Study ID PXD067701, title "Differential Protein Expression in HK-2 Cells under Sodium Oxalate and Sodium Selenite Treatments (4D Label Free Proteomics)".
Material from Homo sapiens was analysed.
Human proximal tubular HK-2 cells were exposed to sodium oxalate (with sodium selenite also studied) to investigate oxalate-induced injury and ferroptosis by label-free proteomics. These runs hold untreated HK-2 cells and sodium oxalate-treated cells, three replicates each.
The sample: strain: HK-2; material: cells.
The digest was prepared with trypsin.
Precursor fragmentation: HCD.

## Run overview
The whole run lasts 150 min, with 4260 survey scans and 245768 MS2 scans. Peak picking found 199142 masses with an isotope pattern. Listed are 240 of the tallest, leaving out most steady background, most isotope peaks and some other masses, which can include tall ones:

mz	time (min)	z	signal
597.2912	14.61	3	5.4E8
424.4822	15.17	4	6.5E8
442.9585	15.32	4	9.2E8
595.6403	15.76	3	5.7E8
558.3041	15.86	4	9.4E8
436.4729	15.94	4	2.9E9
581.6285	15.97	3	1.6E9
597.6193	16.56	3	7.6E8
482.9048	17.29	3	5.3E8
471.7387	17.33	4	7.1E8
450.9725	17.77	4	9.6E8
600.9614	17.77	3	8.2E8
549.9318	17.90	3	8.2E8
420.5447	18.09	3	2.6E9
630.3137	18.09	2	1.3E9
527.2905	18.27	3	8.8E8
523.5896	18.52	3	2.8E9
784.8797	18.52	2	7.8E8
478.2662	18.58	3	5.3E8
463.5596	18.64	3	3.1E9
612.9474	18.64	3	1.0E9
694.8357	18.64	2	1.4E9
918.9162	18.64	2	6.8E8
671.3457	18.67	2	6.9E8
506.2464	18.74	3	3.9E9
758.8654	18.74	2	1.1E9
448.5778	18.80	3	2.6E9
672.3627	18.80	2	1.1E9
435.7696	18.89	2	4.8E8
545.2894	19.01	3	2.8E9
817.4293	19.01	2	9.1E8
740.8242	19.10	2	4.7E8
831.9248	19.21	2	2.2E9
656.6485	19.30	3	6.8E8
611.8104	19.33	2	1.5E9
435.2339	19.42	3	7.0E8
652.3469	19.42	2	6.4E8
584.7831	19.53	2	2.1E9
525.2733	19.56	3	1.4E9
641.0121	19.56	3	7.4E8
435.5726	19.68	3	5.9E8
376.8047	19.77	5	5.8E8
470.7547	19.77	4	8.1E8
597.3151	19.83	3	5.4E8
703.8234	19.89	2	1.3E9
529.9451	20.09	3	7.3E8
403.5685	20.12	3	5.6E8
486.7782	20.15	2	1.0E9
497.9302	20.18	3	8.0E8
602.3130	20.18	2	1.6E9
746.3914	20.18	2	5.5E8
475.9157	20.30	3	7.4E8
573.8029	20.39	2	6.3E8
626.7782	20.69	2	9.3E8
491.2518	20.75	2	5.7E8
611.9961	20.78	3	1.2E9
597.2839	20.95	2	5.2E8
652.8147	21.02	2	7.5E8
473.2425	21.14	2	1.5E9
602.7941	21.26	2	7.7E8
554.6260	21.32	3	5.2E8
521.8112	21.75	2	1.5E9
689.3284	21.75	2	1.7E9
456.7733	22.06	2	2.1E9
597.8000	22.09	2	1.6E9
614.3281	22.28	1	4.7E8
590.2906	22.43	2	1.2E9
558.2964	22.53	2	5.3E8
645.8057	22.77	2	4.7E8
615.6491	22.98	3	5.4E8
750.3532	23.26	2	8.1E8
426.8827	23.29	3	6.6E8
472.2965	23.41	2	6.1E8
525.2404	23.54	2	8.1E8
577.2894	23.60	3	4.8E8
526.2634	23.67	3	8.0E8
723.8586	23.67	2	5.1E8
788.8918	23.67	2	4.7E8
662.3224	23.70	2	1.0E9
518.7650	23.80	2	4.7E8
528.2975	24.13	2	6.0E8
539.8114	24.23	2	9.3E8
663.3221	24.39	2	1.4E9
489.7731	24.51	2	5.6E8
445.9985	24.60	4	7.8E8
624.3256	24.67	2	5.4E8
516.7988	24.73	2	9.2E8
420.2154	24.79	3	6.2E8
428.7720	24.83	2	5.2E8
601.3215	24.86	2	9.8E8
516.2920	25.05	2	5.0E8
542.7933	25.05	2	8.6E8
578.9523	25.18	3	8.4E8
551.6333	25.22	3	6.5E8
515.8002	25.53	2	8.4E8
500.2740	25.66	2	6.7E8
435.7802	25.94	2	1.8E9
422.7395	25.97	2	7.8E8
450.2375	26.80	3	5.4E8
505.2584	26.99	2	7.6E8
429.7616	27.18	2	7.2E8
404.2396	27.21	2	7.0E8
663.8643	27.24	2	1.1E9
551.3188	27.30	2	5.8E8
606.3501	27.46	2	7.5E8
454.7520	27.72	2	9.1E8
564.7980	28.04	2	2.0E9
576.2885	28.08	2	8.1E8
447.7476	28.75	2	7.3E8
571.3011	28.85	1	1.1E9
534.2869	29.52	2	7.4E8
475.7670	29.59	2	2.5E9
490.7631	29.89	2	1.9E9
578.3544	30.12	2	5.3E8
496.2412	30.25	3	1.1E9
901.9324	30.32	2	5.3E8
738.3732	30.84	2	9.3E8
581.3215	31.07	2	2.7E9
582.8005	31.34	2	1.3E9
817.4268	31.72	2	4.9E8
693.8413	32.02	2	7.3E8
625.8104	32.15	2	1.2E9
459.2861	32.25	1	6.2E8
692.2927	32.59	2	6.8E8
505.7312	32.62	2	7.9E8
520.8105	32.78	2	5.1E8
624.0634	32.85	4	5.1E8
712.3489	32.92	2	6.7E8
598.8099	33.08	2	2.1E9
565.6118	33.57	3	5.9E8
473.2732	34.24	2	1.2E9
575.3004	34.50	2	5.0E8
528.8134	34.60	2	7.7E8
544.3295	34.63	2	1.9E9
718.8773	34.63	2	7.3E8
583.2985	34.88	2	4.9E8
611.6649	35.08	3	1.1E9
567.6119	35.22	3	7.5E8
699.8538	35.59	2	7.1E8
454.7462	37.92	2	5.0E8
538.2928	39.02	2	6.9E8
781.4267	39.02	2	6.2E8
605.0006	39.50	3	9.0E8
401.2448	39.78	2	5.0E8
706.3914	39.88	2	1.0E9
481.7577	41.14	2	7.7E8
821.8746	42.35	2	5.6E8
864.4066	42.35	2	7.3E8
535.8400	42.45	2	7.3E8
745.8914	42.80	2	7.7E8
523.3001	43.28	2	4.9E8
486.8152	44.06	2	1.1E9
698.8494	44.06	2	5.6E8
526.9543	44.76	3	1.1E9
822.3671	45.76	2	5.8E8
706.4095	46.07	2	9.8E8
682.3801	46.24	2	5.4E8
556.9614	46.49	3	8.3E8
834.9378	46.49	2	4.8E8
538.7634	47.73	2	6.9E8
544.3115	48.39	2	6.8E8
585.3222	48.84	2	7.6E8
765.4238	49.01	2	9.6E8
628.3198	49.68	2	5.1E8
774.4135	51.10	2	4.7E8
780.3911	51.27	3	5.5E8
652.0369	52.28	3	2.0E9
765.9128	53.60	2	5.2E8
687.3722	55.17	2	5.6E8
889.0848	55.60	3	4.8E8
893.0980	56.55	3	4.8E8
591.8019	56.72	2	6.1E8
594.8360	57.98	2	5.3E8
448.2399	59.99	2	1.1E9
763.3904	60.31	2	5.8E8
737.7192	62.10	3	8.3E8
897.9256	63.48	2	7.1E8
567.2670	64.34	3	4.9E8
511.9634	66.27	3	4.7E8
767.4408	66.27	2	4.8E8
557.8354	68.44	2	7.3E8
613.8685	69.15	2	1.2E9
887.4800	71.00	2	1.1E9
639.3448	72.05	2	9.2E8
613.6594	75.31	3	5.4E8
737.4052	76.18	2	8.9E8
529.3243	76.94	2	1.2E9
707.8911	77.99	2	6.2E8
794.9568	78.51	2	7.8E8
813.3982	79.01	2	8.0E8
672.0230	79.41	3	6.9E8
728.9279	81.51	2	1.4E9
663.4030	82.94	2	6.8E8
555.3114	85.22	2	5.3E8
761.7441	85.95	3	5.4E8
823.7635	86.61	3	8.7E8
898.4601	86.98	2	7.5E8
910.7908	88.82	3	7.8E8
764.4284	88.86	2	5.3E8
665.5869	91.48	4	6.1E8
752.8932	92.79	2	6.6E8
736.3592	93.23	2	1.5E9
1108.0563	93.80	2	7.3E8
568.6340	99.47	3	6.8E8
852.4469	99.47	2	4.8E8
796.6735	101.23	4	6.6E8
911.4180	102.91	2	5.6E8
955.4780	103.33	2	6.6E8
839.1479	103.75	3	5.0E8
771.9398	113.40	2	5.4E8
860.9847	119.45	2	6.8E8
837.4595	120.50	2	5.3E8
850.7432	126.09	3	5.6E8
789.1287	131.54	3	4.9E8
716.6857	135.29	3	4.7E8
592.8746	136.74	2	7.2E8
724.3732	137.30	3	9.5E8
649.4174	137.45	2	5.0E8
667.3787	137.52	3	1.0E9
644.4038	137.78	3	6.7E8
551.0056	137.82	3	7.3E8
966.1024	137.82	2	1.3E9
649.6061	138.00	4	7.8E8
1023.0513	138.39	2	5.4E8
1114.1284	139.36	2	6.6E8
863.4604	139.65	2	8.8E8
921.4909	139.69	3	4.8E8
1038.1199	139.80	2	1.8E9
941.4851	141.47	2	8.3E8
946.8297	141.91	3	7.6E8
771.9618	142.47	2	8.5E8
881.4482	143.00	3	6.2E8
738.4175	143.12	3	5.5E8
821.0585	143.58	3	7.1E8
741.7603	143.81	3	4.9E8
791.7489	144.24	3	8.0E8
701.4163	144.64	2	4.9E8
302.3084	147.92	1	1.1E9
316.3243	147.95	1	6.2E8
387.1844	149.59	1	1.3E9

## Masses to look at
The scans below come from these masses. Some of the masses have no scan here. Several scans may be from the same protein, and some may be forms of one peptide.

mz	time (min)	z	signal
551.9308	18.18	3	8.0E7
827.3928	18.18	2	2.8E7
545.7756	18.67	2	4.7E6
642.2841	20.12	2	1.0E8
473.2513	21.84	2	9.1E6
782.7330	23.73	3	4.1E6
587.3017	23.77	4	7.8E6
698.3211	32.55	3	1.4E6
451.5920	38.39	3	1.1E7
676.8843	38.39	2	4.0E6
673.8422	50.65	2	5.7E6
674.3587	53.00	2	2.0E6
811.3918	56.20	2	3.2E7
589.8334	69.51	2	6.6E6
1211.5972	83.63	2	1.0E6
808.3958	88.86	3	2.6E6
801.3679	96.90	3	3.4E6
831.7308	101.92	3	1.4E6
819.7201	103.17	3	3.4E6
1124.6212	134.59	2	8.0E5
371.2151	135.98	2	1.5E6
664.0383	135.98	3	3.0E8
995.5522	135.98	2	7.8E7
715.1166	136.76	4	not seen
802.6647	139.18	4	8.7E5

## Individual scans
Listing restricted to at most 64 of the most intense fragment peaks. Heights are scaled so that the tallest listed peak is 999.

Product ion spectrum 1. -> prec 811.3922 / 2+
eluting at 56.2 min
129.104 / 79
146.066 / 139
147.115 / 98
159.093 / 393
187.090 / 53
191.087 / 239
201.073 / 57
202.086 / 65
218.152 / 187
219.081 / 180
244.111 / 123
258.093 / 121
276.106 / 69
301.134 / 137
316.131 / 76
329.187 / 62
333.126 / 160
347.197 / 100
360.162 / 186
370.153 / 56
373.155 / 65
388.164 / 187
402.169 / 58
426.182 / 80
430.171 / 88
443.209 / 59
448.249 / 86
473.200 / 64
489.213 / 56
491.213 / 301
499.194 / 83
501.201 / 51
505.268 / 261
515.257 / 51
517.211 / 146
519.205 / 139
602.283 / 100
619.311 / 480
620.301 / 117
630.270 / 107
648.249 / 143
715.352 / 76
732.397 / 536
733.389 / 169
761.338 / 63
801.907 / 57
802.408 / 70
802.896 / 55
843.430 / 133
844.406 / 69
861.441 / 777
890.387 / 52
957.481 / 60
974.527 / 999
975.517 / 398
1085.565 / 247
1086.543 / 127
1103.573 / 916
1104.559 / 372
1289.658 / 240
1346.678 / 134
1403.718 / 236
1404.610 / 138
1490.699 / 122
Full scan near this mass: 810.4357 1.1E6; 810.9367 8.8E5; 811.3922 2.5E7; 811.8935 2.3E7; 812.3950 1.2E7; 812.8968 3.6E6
Candidates:
* MSGGWELELNGTEAK 99%
Source protein: Complement component 1 Q subcomponent-binding protein, mitochondrial (C1QBP, Q07021)
Fragment matches: 129.10 [y1-18]; 147.12 [y1]; 159.09 [Imm-W]; 191.09 [a2]; 201.07 [b2-18]; 202.09 [internal SGG]; 218.15 [y2]; 219.08 [b2]; 244.11 [internal GW]; 258.09 [b3-18]; 276.11 [b3]; 301.13 [internal GGW]; 316.13 [internal WE]; 329.19 [y3-18]; 333.13 [b4]; 347.20 [y3]; 373.16 [internal GWE]; 388.16 [internal SGGW]; 402.17 [internal NGTE]; 448.25 [y4]; 491.21 [a5]; 501.20 [b5-18]; 505.27 [y5]; 519.21 [b5]; 602.28 [y6-17]; 619.31 [y6]; 648.25 [b6]; 732.40 [y7]; 761.34 [b7]; 843.43 [y8-18]; 844.41 [y8-17]; 861.44 [y8]; 890.39 [b8]; 974.53 [y9]; 1085.57 [y10-18]; 1086.54 [y10-17]; 1103.57 [y10]; 1289.66 [y11]; 1346.68 [y12]

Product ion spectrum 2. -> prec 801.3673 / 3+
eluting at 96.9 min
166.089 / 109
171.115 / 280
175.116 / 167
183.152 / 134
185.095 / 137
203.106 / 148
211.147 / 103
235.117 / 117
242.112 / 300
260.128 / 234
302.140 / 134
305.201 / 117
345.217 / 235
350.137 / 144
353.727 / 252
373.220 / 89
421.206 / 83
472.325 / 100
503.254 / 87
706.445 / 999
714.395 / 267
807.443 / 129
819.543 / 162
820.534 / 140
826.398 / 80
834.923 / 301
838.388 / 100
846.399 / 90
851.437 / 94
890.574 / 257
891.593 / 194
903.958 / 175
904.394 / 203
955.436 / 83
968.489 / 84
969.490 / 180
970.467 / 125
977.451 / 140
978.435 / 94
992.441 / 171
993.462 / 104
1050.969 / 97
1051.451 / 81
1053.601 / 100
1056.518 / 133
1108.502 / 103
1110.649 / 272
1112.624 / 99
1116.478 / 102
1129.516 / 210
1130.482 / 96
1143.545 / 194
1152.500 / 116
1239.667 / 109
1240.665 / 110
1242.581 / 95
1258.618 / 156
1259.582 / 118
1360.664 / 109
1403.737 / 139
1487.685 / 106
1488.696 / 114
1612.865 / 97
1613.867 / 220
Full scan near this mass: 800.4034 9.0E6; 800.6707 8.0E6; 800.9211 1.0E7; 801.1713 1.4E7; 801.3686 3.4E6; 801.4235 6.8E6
Candidates:
* VSDFFDQSSFLHNEMEWQR 90%
Source protein: Inositol 1,4,5-trisphosphate-gated calcium channel ITPR3 (ITPR3, Q14573)
Fragment matches: 175.12 [y1]; 302.14 [b3]; 846.40 [y13(2+)]; 977.45 [y15(2+)]; 992.44 [y7]; 1050.97 [y16(2+)]; 1108.50 [y17(2+)]; 1129.52 [y8]; 1242.58 [y9]
Probable second peptide in the scan: TTGIVM(+15.99)DSGDGVTHTVPIYEGYALPHAILR (4+, m/z 800.67): 203.11 [b2]; 260.13 [b3]; 706.45 [y6]; 890.57 [y8]; 1110.65 [y10]

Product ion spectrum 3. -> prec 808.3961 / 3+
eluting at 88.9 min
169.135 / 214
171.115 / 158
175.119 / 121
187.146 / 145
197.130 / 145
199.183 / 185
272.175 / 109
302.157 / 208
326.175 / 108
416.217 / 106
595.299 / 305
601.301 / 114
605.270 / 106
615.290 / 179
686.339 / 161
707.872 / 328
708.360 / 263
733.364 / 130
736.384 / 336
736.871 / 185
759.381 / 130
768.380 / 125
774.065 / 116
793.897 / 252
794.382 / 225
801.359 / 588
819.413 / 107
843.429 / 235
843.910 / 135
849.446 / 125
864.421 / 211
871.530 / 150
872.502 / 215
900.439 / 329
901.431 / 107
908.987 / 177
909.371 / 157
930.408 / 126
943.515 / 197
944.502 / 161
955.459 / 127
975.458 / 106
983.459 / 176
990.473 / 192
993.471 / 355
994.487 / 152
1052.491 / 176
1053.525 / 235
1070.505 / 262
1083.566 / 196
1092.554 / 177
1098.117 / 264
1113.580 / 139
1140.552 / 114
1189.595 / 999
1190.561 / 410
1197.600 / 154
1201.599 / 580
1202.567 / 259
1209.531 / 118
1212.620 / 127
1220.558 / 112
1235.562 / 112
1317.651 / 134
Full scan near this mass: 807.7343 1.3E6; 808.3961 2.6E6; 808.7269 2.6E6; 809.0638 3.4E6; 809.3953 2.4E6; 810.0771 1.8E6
Candidates:
* GSEGLYMVN(+0.98)GPPHFTESTVFPR 70%
Source protein: Eukaryotic translation initiation factor 2A (EIF2A, Q9BY44), if the peptide is right
Fragment matches: 175.12 [y1]; 272.18 [y2]; 707.87 [y12(2+)]; 736.38 [y13(2+)]; 793.90 [y14(2+)]; 843.43 [y15(2+)]; 900.44 [y16-17(2+)]; 990.47 [y17(2+)]; 1083.57 [y9]; 1317.65 [y11]

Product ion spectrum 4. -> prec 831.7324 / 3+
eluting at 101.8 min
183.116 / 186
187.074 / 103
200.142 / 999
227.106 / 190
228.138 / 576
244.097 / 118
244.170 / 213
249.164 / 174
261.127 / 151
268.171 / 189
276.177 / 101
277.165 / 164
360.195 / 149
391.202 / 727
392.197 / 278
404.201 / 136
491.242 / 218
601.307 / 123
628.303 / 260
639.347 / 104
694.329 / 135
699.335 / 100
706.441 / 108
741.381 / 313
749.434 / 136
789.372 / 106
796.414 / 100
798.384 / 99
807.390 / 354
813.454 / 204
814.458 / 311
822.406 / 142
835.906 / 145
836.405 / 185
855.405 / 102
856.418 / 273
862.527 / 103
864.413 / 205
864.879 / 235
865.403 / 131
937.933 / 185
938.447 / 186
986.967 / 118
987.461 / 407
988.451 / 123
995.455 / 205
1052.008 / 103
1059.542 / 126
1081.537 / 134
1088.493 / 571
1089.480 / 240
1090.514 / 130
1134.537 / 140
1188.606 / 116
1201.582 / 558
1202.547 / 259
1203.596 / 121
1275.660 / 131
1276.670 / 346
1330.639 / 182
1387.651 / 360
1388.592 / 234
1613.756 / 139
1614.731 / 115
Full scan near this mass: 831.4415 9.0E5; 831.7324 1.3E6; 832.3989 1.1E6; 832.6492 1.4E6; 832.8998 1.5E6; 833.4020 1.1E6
Candidates:
* NLYLDFGGPEGELTMDLHSC(+57.02)PK 99%
Source protein: Beta-2-syntrophin (SNTB2, Q13425)
Fragment matches: 187.07 [internal EG]; 200.14 [a2]; 227.11 [internal PE]; 228.14 [b2]; 244.17 [y2]; 391.20 [b3]; 404.20 [y3]; 491.24 [y4]; 601.31 [b5-18]; 628.30 [y5]; 694.33 [y12(2+)]; 741.38 [y6]; 798.38 [y14-18(2+)]; 807.39 [y14(2+)]; 855.41 [y16-18(2+)]; 856.42 [y7]; 864.41 [y16(2+)]; 937.93 [y17(2+)]; 987.46 [y8]; 995.46 [y18(2+)]; 1052.01 [y19(2+)]; 1088.49 [y9]; 1201.58 [y10]; 1330.64 [y11]; 1387.65 [y12]; 1613.76 [y14]

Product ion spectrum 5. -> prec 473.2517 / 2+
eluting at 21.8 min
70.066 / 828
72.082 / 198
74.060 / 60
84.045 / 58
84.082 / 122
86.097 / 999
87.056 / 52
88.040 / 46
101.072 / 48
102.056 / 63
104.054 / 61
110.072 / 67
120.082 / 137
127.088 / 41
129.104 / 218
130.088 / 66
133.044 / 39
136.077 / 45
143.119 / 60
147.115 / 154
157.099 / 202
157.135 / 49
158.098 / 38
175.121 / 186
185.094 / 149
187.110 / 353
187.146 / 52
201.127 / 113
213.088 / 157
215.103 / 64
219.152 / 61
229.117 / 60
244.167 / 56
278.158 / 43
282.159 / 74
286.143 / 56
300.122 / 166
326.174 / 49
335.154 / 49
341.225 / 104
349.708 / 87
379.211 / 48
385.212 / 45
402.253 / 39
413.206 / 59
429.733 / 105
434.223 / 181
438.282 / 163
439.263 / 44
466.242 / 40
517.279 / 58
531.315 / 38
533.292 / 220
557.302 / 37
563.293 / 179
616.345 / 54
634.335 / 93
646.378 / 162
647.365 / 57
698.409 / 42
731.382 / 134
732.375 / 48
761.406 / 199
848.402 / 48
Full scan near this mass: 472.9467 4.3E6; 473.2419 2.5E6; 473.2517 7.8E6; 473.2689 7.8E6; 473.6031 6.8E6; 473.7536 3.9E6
Candidates:
* SPDLVVC(+57.02)R 99%
Source protein: CTP synthase 1 (CTPS1, P17812)
Fragment matches: 70.07 [Imm-P]; 72.08 [Imm-V]; 86.10 [Imm-L/I]; 88.04 [Imm-D]; 133.04 [Imm-C(cam)]; 157.10 [a2]; 175.12 [y1]; 185.09 [b2]; 213.09 [internal PD]; 300.12 [b3]; 326.17 [internal PDL]; 335.15 [y2]; 385.21 [a4]; 413.21 [b4]; 429.73 [y7(2+)]; 434.22 [y3]; 533.29 [y4]; 646.38 [y5]; 761.41 [y6]

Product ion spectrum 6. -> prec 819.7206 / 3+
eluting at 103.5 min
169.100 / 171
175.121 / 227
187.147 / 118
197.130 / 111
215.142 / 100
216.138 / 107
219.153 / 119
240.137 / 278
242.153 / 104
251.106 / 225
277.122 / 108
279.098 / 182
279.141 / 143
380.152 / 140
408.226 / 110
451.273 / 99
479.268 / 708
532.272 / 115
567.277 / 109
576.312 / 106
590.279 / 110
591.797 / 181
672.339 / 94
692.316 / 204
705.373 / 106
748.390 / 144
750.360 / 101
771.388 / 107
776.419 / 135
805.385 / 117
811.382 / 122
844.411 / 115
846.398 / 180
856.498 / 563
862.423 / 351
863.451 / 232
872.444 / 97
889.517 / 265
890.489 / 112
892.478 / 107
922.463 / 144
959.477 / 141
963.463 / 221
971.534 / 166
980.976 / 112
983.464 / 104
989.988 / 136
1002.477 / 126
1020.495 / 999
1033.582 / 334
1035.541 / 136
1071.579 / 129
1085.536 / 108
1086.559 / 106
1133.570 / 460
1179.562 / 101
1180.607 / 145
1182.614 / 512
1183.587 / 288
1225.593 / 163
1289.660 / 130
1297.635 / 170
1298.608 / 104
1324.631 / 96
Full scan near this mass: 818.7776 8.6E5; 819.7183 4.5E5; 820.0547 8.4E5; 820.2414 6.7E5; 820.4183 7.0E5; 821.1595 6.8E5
Candidates: unidentified

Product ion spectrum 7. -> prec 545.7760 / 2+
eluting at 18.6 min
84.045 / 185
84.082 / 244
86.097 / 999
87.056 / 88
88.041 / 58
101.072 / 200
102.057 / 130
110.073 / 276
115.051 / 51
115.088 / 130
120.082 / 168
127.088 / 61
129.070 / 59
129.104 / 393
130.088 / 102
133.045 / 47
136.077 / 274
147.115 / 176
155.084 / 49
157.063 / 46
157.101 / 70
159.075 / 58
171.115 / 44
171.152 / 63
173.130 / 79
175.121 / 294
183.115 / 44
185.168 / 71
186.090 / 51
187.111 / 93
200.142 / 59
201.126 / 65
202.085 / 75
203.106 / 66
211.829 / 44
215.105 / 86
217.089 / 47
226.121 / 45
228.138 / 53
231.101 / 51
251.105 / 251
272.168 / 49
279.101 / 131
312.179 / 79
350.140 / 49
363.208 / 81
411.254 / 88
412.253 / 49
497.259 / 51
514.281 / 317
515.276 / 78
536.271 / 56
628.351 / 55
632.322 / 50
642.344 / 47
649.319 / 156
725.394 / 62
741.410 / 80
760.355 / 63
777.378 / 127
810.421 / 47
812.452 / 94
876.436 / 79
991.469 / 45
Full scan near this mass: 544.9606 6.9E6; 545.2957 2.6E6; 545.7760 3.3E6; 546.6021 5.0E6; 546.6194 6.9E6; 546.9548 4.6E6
Candidates:
* VDVQNC(+57.02)ISR 85%
Source protein: Inositol 1,4,5-trisphosphate-gated calcium channel ITPR3 (ITPR3, Q14573)
Fragment matches: 84.05 [Imm-Q-17]; 86.10 [Imm-L/I]; 87.06 [Imm-N]; 88.04 [Imm-D]; 101.07 [Imm-Q]; 133.05 [Imm-C(cam)]; 175.12 [y1]; 187.11 [a2]; 215.11 [b2]; 649.32 [y5]; 760.36 [y6-17]; 777.38 [y6]; 876.44 [y7]; 991.47 [y8]

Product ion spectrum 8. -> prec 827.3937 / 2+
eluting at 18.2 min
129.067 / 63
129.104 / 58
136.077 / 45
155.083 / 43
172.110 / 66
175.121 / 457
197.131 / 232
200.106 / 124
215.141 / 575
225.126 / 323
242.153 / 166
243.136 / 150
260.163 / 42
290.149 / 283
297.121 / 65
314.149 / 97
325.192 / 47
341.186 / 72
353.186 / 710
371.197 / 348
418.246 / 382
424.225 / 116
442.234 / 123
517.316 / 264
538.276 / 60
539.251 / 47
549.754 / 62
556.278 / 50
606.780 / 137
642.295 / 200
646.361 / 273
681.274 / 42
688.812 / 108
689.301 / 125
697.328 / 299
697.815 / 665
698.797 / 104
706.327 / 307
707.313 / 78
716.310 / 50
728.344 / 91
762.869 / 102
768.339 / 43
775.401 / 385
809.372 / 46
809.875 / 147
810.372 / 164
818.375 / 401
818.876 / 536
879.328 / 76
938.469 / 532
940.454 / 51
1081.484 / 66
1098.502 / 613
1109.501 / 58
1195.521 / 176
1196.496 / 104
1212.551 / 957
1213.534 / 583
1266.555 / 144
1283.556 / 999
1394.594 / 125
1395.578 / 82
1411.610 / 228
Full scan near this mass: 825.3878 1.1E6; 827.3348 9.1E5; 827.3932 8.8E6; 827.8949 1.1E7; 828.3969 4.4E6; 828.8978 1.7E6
Candidates:
* ELQANC(+57.02)YEEVKDR 99%
Source protein: Cofilin-1 (CFL1, P23528)
Fragment matches: 136.08 [Imm-Y]; 172.11 [internal QA-28]; 175.12 [y1]; 200.11 [internal QA]; 215.14 [a2]; 225.13 [b2-18]; 242.15 [internal LQ]; 243.14 [b2]; 290.15 [y2]; 314.15 [internal QAN]; 353.19 [b3-18]; 371.20 [b3]; 418.25 [y3]; 424.23 [b4-18]; 442.23 [b4]; 517.32 [y4]; 539.25 [b5-17]; 549.75 [y8(2+)]; 556.28 [b5]; 606.78 [y9(2+)]; 642.30 [y10(2+)]; 646.36 [y5]; 697.33 [y11-18(2+)]; 697.82 [y11-17(2+)]; 706.33 [y11(2+)]; 716.31 [b6]; 762.87 [y12(2+)]; 775.40 [y6]; 818.88 [parent-17(2+)]; 938.47 [y7]; 1081.48 [y8-17]; 1098.50 [y8]; 1195.52 [y9-17]; 1212.55 [y9]; 1266.56 [y10-17]

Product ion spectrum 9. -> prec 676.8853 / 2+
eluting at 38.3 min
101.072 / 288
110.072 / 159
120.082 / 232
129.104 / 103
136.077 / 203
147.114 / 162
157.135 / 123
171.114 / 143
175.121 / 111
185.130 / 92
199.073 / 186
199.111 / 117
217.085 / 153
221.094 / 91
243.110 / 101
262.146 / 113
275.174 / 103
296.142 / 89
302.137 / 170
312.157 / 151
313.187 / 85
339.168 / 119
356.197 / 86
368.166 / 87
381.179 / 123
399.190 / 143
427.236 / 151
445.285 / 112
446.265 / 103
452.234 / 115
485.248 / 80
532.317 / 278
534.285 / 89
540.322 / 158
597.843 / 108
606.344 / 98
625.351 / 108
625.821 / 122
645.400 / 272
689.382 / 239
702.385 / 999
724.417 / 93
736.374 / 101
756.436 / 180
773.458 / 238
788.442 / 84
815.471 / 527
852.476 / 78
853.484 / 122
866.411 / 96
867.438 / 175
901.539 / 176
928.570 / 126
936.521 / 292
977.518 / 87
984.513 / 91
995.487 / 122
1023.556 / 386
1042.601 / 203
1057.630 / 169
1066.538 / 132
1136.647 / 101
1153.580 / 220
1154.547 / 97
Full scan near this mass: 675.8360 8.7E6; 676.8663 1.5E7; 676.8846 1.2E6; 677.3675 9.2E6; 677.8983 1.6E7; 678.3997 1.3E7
Candidates:
* SAHGVLVPGGFGVR 90%
Source protein: CTP synthase 1 (CTPS1, P17812)
Fragment matches: 110.07 [Imm-H]; 120.08 [Imm-F]; 175.12 [y1]; 296.14 [b3]; 452.23 [b5]; 597.84 [y12(2+)]; 689.38 [y7]; 788.44 [y8]; 901.54 [y9]; 1057.63 [y11]

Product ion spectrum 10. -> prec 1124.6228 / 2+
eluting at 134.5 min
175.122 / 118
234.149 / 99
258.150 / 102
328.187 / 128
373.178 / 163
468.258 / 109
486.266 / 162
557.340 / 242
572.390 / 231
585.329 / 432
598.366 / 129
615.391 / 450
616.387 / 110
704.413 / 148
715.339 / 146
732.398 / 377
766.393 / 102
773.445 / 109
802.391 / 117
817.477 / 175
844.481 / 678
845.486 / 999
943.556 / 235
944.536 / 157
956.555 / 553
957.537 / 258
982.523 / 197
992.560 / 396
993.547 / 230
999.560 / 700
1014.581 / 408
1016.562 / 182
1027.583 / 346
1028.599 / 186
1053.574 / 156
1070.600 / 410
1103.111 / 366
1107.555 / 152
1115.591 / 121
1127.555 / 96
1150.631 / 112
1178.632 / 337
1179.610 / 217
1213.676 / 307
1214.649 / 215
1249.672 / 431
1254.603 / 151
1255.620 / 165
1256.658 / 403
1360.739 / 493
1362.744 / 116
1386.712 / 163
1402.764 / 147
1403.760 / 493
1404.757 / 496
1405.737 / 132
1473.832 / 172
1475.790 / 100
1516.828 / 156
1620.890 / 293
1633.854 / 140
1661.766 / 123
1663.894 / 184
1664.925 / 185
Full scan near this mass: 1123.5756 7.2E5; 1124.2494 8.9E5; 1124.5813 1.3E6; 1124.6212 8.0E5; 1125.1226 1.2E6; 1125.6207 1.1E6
Candidates:
* KEDLVFIFWAPESAPLK(+43.01)SK 85%
Source protein: Cofilin-1 (CFL1, P23528) (or a close relative)
Fragment matches: 234.15 [y2]; 258.15 [b2]; 373.18 [b3]; 468.26 [b4-18]; 486.27 [b4]; 557.34 [a5]; 585.33 [b5]; 598.37 [y5-17]; 615.39 [y5]; 732.40 [b6]; 773.45 [y7]; 845.49 [b7]; 982.52 [y9-17]; 992.56 [b8]; 999.56 [y9]; 1053.57 [y10-17]; 1070.60 [y10]; 1115.59 [parent-18(2+)]; 1178.63 [b9]; 1249.67 [b10]; 1256.66 [y11]; 1386.71 [y12-17]; 1403.76 [y12]; 1404.76 [y12 isotope]; 1475.79 [b12]; 1516.83 [y13]; 1633.85 [b14]; 1663.89 [y14]

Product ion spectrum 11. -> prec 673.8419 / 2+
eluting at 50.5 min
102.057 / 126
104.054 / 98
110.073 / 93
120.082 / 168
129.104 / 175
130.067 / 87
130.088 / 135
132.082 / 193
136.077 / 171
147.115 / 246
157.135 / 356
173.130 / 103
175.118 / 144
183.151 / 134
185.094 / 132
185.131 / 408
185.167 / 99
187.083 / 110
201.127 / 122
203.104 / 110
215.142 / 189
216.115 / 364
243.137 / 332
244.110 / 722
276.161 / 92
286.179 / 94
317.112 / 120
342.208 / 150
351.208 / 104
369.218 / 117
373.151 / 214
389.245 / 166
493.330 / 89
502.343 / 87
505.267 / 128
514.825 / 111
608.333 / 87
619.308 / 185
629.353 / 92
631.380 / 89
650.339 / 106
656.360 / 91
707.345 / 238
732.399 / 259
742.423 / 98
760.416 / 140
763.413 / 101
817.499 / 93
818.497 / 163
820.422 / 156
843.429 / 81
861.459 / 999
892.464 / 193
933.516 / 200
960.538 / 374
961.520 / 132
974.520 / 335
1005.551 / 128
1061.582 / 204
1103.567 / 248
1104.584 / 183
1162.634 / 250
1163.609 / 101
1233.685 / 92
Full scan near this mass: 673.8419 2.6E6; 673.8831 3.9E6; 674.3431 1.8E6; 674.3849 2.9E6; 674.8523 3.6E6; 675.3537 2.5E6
Relative to scan 1, the neutral mass is about 275.10 Da lighter. The peaks in common include that scan's y1, y5, y6, y7, y9 and y10. Moved by the same mass: that scan's b5 to 244.11 (b2 here), b6 to 373.15 (b3 here).
Candidates:
* GWELELNGTEAK 99%
Source protein: Complement component 1 Q subcomponent-binding protein, mitochondrial (C1QBP, Q07021)
Fragment matches: 102.06 [Imm-E]; 129.10 [y1-18]; 130.09 [y1-17]; 147.12 [y1]; 201.13 [y2-17]; 216.12 [a2]; 244.11 [b2]; 373.15 [b3]; 505.27 [y5]; 619.31 [y6]; 732.40 [y7]; 843.43 [y8-18]; 974.52 [y9]; 1103.57 [y10]

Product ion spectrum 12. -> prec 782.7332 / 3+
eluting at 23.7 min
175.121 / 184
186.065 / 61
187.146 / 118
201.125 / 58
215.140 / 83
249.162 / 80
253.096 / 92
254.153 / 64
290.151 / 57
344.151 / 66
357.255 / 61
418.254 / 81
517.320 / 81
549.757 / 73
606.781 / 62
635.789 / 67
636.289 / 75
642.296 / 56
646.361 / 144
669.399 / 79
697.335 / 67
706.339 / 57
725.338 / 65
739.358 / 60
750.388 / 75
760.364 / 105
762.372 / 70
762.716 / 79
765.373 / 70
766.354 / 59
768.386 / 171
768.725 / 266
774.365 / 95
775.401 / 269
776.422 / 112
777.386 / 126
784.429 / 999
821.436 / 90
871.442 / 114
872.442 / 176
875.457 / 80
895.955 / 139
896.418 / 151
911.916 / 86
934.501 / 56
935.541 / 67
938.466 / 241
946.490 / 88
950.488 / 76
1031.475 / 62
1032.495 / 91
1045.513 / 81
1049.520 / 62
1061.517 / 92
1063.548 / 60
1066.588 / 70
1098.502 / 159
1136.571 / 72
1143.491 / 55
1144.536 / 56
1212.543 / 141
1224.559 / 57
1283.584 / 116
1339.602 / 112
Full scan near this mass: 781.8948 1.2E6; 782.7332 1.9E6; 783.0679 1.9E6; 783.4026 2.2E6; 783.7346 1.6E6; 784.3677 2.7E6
Relative to scan 8, this peptide measures about 692.40 Da heavier. The peaks in common include that scan's y6, y7, y8, y8(2+), y9, y9(2+), y10(2+) and y11(2+). Moved by the same mass: that scan's b2 to 935.54 (b8 here).
Candidates:
* LTGIK(+43.01)HELQANC(+57.02)YEEVKDR 85%
Source protein: Cofilin-1 (CFL1, P23528)
Fragment matches: 175.12 [y1]; 187.15 [a2]; 215.14 [b2]; 254.15 [b3-18]; 290.15 [y2]; 418.25 [y3]; 517.32 [y4]; 549.76 [y8(2+)]; 606.78 [y9(2+)]; 642.30 [y10(2+)]; 646.36 [y5]; 706.34 [y11(2+)]; 775.40 [y6]; 777.39 [b13-18(2+)]; 935.54 [b8]; 938.47 [y7]; 1098.50 [y8]; 1212.54 [y9]; 1283.58 [y10]

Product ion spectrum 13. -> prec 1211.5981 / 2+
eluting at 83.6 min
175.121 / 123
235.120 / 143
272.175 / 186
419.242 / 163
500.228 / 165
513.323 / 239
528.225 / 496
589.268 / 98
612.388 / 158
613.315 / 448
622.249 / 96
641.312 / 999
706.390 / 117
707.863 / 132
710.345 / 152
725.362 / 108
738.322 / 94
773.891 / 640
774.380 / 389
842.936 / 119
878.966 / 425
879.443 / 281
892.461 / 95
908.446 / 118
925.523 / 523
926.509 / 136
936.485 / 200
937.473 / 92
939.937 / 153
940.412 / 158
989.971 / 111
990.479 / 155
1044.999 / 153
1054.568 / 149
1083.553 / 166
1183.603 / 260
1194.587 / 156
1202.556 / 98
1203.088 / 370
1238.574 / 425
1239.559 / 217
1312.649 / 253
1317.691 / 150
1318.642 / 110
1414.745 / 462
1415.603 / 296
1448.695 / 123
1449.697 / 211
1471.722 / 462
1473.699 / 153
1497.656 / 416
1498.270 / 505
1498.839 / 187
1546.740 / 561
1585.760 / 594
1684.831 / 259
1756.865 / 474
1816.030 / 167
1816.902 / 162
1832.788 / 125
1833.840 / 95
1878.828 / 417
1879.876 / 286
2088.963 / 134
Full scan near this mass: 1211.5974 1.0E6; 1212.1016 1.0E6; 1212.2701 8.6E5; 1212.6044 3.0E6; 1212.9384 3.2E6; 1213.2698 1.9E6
Candidates:
* GSEGLYMVNGPPHFTESTVFPR 99%
Source protein: Eukaryotic translation initiation factor 2A (EIF2A, Q9BY44)
Fragment matches: 175.12 [y1]; 272.18 [y2]; 419.24 [y3]; 589.27 [b6-18]; 706.39 [y6]; 707.86 [y12(2+)]; 738.32 [b7]; 842.94 [y15(2+)]; 908.45 [y16(2+)]; 936.49 [y8]; 989.97 [y17(2+)]; 990.48 [y17(2+) isotope]; 1083.55 [y9]; 1202.56 [b12]; 1203.09 [parent-17(2+)]; 1317.69 [y11]; 1414.75 [y12]; 1471.72 [y13]; 1585.76 [y14]; 1684.83 [y15]
Probable second peptide in the scan: FGGEHIPNSPFHVLAC(+57.02)DPLPHEEEPSEVPQLR (3+, m/z 1212.27): 528.23 [b5]; 612.39 [y5]; 641.31 [b6]; 1183.60 [y10]; 1312.65 [y11]; 1449.70 [y12]

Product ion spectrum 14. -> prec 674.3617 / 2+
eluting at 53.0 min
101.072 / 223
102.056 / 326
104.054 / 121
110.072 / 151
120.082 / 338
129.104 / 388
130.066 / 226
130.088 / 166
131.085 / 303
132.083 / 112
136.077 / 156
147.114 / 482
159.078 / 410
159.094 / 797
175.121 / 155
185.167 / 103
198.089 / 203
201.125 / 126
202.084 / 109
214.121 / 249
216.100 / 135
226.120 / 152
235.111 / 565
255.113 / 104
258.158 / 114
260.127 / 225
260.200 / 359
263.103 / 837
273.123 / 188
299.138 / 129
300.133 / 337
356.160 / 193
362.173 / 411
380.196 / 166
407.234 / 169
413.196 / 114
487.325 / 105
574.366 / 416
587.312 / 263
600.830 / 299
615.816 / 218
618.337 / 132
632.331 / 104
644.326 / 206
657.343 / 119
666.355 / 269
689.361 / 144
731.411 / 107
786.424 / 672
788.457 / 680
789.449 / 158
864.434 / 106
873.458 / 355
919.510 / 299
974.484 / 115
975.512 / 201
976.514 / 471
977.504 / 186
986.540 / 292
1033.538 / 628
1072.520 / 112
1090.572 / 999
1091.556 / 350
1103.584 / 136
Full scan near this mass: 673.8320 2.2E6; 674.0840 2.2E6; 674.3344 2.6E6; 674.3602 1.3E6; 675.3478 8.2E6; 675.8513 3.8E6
Candidates:
* DFVLSPGPQPYK 99%
Source protein: Eukaryotic translation initiation factor 2A (EIF2A, Q9BY44)
Fragment matches: 101.07 [Imm-Q]; 120.08 [Imm-F]; 129.10 [y1-18]; 130.09 [y1-17]; 136.08 [Imm-Y]; 147.11 [y1]; 235.11 [a2]; 263.10 [b2]; 362.17 [b3]; 380.20 [internal PGPQ]; 407.23 [y3]; 632.33 [y5]; 689.36 [y6]; 786.42 [y7]; 873.46 [y8]; 986.54 [y9]

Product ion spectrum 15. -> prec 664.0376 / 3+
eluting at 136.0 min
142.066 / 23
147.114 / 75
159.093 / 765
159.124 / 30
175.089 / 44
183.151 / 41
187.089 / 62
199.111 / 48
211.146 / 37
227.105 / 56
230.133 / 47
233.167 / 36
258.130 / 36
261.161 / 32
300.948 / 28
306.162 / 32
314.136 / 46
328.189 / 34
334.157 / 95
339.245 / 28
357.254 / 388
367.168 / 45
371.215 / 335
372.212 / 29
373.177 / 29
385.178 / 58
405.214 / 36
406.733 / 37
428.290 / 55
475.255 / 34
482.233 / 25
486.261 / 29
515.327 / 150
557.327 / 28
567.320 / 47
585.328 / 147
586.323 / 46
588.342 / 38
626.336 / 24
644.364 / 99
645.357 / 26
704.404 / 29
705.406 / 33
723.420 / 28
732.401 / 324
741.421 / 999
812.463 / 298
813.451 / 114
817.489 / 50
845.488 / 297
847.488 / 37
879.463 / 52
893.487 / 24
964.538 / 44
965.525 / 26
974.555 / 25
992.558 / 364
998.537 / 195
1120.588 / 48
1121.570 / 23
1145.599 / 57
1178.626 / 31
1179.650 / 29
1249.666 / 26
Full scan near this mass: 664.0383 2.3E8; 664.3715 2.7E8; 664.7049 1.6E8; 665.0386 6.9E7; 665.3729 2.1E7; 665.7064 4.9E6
Against scan 10, the neutral mass is about 258.14 Da lighter. Shared peaks include scan 10's b3, b4, b5, b6, b7, b8, b9 and b10. Moved by the same mass: that scan's y5 to 357.25 (y3 here), y9 to 741.42 (y7 here), y10 to 812.46 (y8 here), y11 to 998.54 (y9 here), y12 to 1145.60 (y10 here).
Candidates:
* KEDLVFIFWAPESAPLK 99%
Source protein: Cofilin-1 (CFL1, P23528) (or a close relative)
Fragment matches: 147.11 [y1]; 159.09 [Imm-W]; 183.15 [internal PL-28]; 187.09 [b3(2+)]; 199.11 [internal PE-28]; 211.15 [internal PL]; 227.11 [internal PE]; 233.17 [internal FI-28]; 261.16 [internal FI]; 306.16 [internal FW-28]; 314.14 [internal PES]; 328.19 [internal DLV]; 334.16 [internal FW]; 357.25 [y3]; 371.22 [y7(2+)]; 373.18 [b3]; 385.18 [internal APES]; 406.73 [y8(2+)]; 428.29 [y4]; 482.23 [internal PESAP]; 486.26 [b4]; 515.33 [y5]; 567.32 [b5-18]; 585.33 [b5]; 644.36 [y6]; 704.40 [a6]; 723.42 [y7-18]; 732.40 [b6]; 741.42 [y7]; 812.46 [y8]; 817.49 [a7]; 845.49 [b7]; 974.56 [b8-18]; 992.56 [b8]; 998.54 [y9]; 1145.60 [y10]; 1178.63 [b9]; 1249.67 [b10]

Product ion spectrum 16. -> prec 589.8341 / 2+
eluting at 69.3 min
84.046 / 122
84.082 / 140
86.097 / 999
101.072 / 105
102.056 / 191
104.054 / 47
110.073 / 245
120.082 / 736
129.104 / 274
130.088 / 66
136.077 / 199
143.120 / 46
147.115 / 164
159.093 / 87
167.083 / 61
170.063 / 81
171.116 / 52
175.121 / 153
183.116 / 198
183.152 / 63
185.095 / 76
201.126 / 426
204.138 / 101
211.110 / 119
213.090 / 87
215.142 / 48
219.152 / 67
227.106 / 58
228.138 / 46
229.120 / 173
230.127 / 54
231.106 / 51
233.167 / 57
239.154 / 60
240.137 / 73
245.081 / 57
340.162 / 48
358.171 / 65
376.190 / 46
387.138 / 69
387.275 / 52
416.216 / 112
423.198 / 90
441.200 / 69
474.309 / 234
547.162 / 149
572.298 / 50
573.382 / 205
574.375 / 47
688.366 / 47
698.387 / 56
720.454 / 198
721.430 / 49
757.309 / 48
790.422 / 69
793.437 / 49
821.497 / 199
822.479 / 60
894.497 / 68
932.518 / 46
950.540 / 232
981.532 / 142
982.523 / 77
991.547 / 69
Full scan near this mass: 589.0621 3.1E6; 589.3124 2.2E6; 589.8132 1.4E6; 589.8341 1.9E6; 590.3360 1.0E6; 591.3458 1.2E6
Candidates:
* EVETFVSLVR 99%
Source protein: Inositol 1,4,5-trisphosphate-gated calcium channel ITPR3 (ITPR3, Q14573)
Fragment matches: 84.05 [Imm-E-18]; 86.10 [Imm-L/I]; 102.06 [a1]; 120.08 [Imm-F]; 175.12 [y1]; 201.13 [a2]; 211.11 [b2-18]; 229.12 [b2]; 387.28 [y3]; 441.20 [b4-18]; 474.31 [y4]; 573.38 [y5]; 720.45 [y6]; 821.50 [y7]; 950.54 [y8]

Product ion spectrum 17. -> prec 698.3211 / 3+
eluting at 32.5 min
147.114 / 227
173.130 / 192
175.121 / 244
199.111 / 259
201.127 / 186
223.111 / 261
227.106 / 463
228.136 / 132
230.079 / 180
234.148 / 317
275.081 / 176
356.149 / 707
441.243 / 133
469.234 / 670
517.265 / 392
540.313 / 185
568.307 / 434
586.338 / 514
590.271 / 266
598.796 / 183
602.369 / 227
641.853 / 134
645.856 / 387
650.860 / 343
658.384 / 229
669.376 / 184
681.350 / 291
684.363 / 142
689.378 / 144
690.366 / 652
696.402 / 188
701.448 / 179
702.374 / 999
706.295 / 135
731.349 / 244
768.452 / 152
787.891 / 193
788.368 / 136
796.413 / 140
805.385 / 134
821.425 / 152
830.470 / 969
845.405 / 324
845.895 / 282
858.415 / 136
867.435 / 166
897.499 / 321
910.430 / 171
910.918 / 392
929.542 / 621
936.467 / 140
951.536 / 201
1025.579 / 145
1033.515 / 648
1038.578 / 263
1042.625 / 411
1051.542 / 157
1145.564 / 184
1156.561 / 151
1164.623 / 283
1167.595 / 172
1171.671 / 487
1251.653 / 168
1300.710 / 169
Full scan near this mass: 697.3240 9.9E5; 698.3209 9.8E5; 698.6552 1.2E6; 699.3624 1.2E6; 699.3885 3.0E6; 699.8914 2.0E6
Candidates:
* (+42.01)-SAC(+57.02)NTFTEHVWKPGEC(+57.02)K 60%
Source protein: Inactive tyrosine-protein kinase PEAK1 (PEAK1, Q9H792), if the peptide is right
Fragment matches: 147.11 [y1]; 590.27 [y5]

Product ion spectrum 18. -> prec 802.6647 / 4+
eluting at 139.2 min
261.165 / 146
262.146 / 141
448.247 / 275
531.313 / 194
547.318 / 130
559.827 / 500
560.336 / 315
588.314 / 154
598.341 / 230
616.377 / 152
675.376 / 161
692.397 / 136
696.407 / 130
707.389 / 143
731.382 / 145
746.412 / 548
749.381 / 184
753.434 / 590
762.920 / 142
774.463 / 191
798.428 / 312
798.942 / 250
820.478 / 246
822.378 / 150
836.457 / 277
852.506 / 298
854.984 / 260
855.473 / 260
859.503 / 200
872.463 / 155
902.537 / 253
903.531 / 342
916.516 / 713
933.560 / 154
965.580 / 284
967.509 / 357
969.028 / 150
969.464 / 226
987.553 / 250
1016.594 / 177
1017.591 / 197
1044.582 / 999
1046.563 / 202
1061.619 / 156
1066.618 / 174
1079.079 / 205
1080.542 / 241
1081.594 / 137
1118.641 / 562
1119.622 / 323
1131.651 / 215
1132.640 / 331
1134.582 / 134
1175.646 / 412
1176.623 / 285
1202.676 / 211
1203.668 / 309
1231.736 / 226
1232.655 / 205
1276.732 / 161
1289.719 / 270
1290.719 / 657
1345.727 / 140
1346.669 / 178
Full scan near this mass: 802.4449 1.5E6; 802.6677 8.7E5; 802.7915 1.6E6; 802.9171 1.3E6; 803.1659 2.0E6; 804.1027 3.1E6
Candidates:
* QFGMMQSQIGYDILAEDTITALLHNNRK 90%
Source protein: Inositol 1,4,5-trisphosphate-gated calcium channel ITPR3 (ITPR3, Q14573)
Fragment matches: 531.31 [y4]; 762.92 [y13(2+)]; 798.43 [y14(2+)]; 854.98 [y15(2+)]; 965.58 [y8]; 969.03 [y17(2+)]; 1066.62 [y9]; 1079.08 [y19(2+)]

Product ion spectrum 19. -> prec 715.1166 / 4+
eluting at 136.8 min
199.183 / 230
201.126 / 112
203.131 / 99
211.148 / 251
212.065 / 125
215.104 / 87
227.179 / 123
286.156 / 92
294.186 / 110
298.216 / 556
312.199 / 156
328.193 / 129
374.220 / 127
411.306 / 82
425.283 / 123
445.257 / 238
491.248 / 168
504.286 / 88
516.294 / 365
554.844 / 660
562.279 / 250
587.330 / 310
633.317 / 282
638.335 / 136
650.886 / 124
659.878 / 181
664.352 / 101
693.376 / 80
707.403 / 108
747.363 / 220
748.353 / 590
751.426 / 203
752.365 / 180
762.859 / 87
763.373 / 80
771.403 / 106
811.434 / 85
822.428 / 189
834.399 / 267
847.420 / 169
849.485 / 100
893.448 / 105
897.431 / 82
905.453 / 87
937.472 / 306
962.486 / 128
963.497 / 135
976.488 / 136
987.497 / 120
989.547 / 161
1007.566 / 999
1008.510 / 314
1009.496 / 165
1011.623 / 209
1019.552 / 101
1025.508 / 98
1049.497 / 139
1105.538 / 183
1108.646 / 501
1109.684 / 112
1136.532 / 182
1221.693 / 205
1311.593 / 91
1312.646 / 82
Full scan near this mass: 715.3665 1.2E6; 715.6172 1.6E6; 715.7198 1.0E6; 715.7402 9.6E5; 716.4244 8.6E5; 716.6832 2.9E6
Candidates:
* AILLPMDLDAHISSMLSSGASC(+57.02)AAAAQR 90%
Source protein: Inositol 1,4,5-trisphosphate-gated calcium channel ITPR3 (ITPR3, Q14573)
Fragment matches: 286.16 [y2-17]; 298.22 [b3]; 374.22 [y3]; 411.31 [b4]; 445.26 [y4]; 516.29 [y5]; 587.33 [y6]; 747.36 [y7]; 834.40 [y8]; 1049.50 [y11]; 1136.53 [y12]

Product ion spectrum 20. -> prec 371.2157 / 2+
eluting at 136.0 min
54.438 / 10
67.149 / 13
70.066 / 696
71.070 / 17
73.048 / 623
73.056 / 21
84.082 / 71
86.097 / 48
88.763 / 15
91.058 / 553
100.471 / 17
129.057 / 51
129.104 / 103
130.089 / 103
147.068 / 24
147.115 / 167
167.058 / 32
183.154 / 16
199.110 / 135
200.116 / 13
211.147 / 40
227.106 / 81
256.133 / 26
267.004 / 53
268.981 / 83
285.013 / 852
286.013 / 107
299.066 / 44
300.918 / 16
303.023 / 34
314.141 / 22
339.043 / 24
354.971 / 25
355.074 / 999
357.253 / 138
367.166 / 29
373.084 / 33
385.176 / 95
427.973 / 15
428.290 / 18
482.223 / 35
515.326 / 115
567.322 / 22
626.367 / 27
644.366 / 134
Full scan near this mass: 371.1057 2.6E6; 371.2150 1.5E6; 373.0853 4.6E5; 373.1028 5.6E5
Compared with scan 15, the neutral mass is about 1248.67 Da lighter. The two peak together, so the shorter may have broken off the longer in the ion source. Recurring here: that scan's y1, y3, y4, y5 and y6.
Candidates:
* PESAPLK 99%
Source protein: Cofilin-1 (CFL1, P23528) (or a close relative)
Fragment matches: 70.07 [Imm-P]; 71.07 [Imm-P isotope]; 84.08 [Imm-K-17]; 86.10 [Imm-L/I]; 129.10 [y1-18]; 130.09 [y1-17]; 147.12 [y1]; 199.11 [a2]; 227.11 [b2]; 256.13 [internal SAP]; 314.14 [b3]; 357.25 [y3]; 367.17 [b4-18]; 385.18 [b4]; 428.29 [y4]; 482.22 [b5]; 515.33 [y5]; 626.37 [y6-18]; 644.37 [y6]

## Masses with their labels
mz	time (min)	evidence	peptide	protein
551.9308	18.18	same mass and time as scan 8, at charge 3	ELQANC(+57.02)YEEVKDR	CFL1
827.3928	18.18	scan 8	ELQANC(+57.02)YEEVKDR	CFL1
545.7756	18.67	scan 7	VDVQNC(+57.02)ISR	ITPR3
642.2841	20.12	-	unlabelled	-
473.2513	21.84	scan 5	SPDLVVC(+57.02)R	CTPS1
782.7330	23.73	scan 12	LTGIK(+43.01)HELQANC(+57.02)YEEVKDR	CFL1
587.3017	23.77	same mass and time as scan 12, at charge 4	LTGIK(+43.01)HELQANC(+57.02)YEEVKDR	CFL1
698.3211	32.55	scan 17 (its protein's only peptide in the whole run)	(+42.01)-SAC(+57.02)NTFTEHVWKPGEC(+57.02)K (uncertain)	PEAK1, if the peptide is right (rests on one peptide)
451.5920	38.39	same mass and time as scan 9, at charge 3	SAHGVLVPGGFGVR	CTPS1
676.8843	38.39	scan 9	SAHGVLVPGGFGVR	CTPS1
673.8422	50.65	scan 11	GWELELNGTEAK	C1QBP
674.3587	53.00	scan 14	DFVLSPGPQPYK	EIF2A
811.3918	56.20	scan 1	MSGGWELELNGTEAK	C1QBP
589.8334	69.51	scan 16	EVETFVSLVR	ITPR3
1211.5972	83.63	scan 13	GSEGLYMVNGPPHFTESTVFPR	EIF2A
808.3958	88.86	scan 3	GSEGLYMVN(+0.98)GPPHFTESTVFPR (uncertain)	EIF2A, if the peptide is right
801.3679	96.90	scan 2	VSDFFDQSSFLHNEMEWQR	ITPR3
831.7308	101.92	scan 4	NLYLDFGGPEGELTMDLHSC(+57.02)PK	SNTB2
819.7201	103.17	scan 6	unlabelled	-
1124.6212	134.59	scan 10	KEDLVFIFWAPESAPLK(+43.01)SK	CFL1 (or a close relative)
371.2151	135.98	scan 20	PESAPLK	CFL1 (or a close relative)
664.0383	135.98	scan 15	KEDLVFIFWAPESAPLK	CFL1 (or a close relative)
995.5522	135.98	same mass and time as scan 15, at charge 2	KEDLVFIFWAPESAPLK	CFL1 (or a close relative)
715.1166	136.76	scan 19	AILLPMDLDAHISSMLSSGASC(+57.02)AAAAQR	ITPR3
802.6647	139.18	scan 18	QFGMMQSQIGYDILAEDTITALLHNNRK	ITPR3

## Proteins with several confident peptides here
- Scans 1 and 11: 2 peptides of Complement component 1 Q subcomponent-binding protein, mitochondrial (C1QBP, Q07021). These scans cover residues 105-119 of its 282 residues.
- Scans 2, 7, 16, 18 and 19: 5 peptides of Inositol 1,4,5-trisphosphate-gated calcium channel ITPR3 (ITPR3, Q14573). These scans cover residues 577-604, 614-623, 1537-1564, 2168-2186 and 2663-2671 of its 2671 residues.
- Scans 5 and 9: 2 peptides of CTP synthase 1 (CTPS1, P17812). These scans cover residues 210-217 and 363-376 of its 591 residues.
- Scans 8, 10, 12, 15 and 20: 5 peptides of Cofilin-1 (CFL1, P23528). These scans cover residues 96-114 and 128-146 of its 166 residues. 3 of the peptides could also come from a close relative.
- Scans 13 and 14: 2 peptides of Eukaryotic translation initiation factor 2A (EIF2A, Q9BY44). These scans cover residues 12-33 and 172-183 of its 585 residues. Scan 3 may belong here too.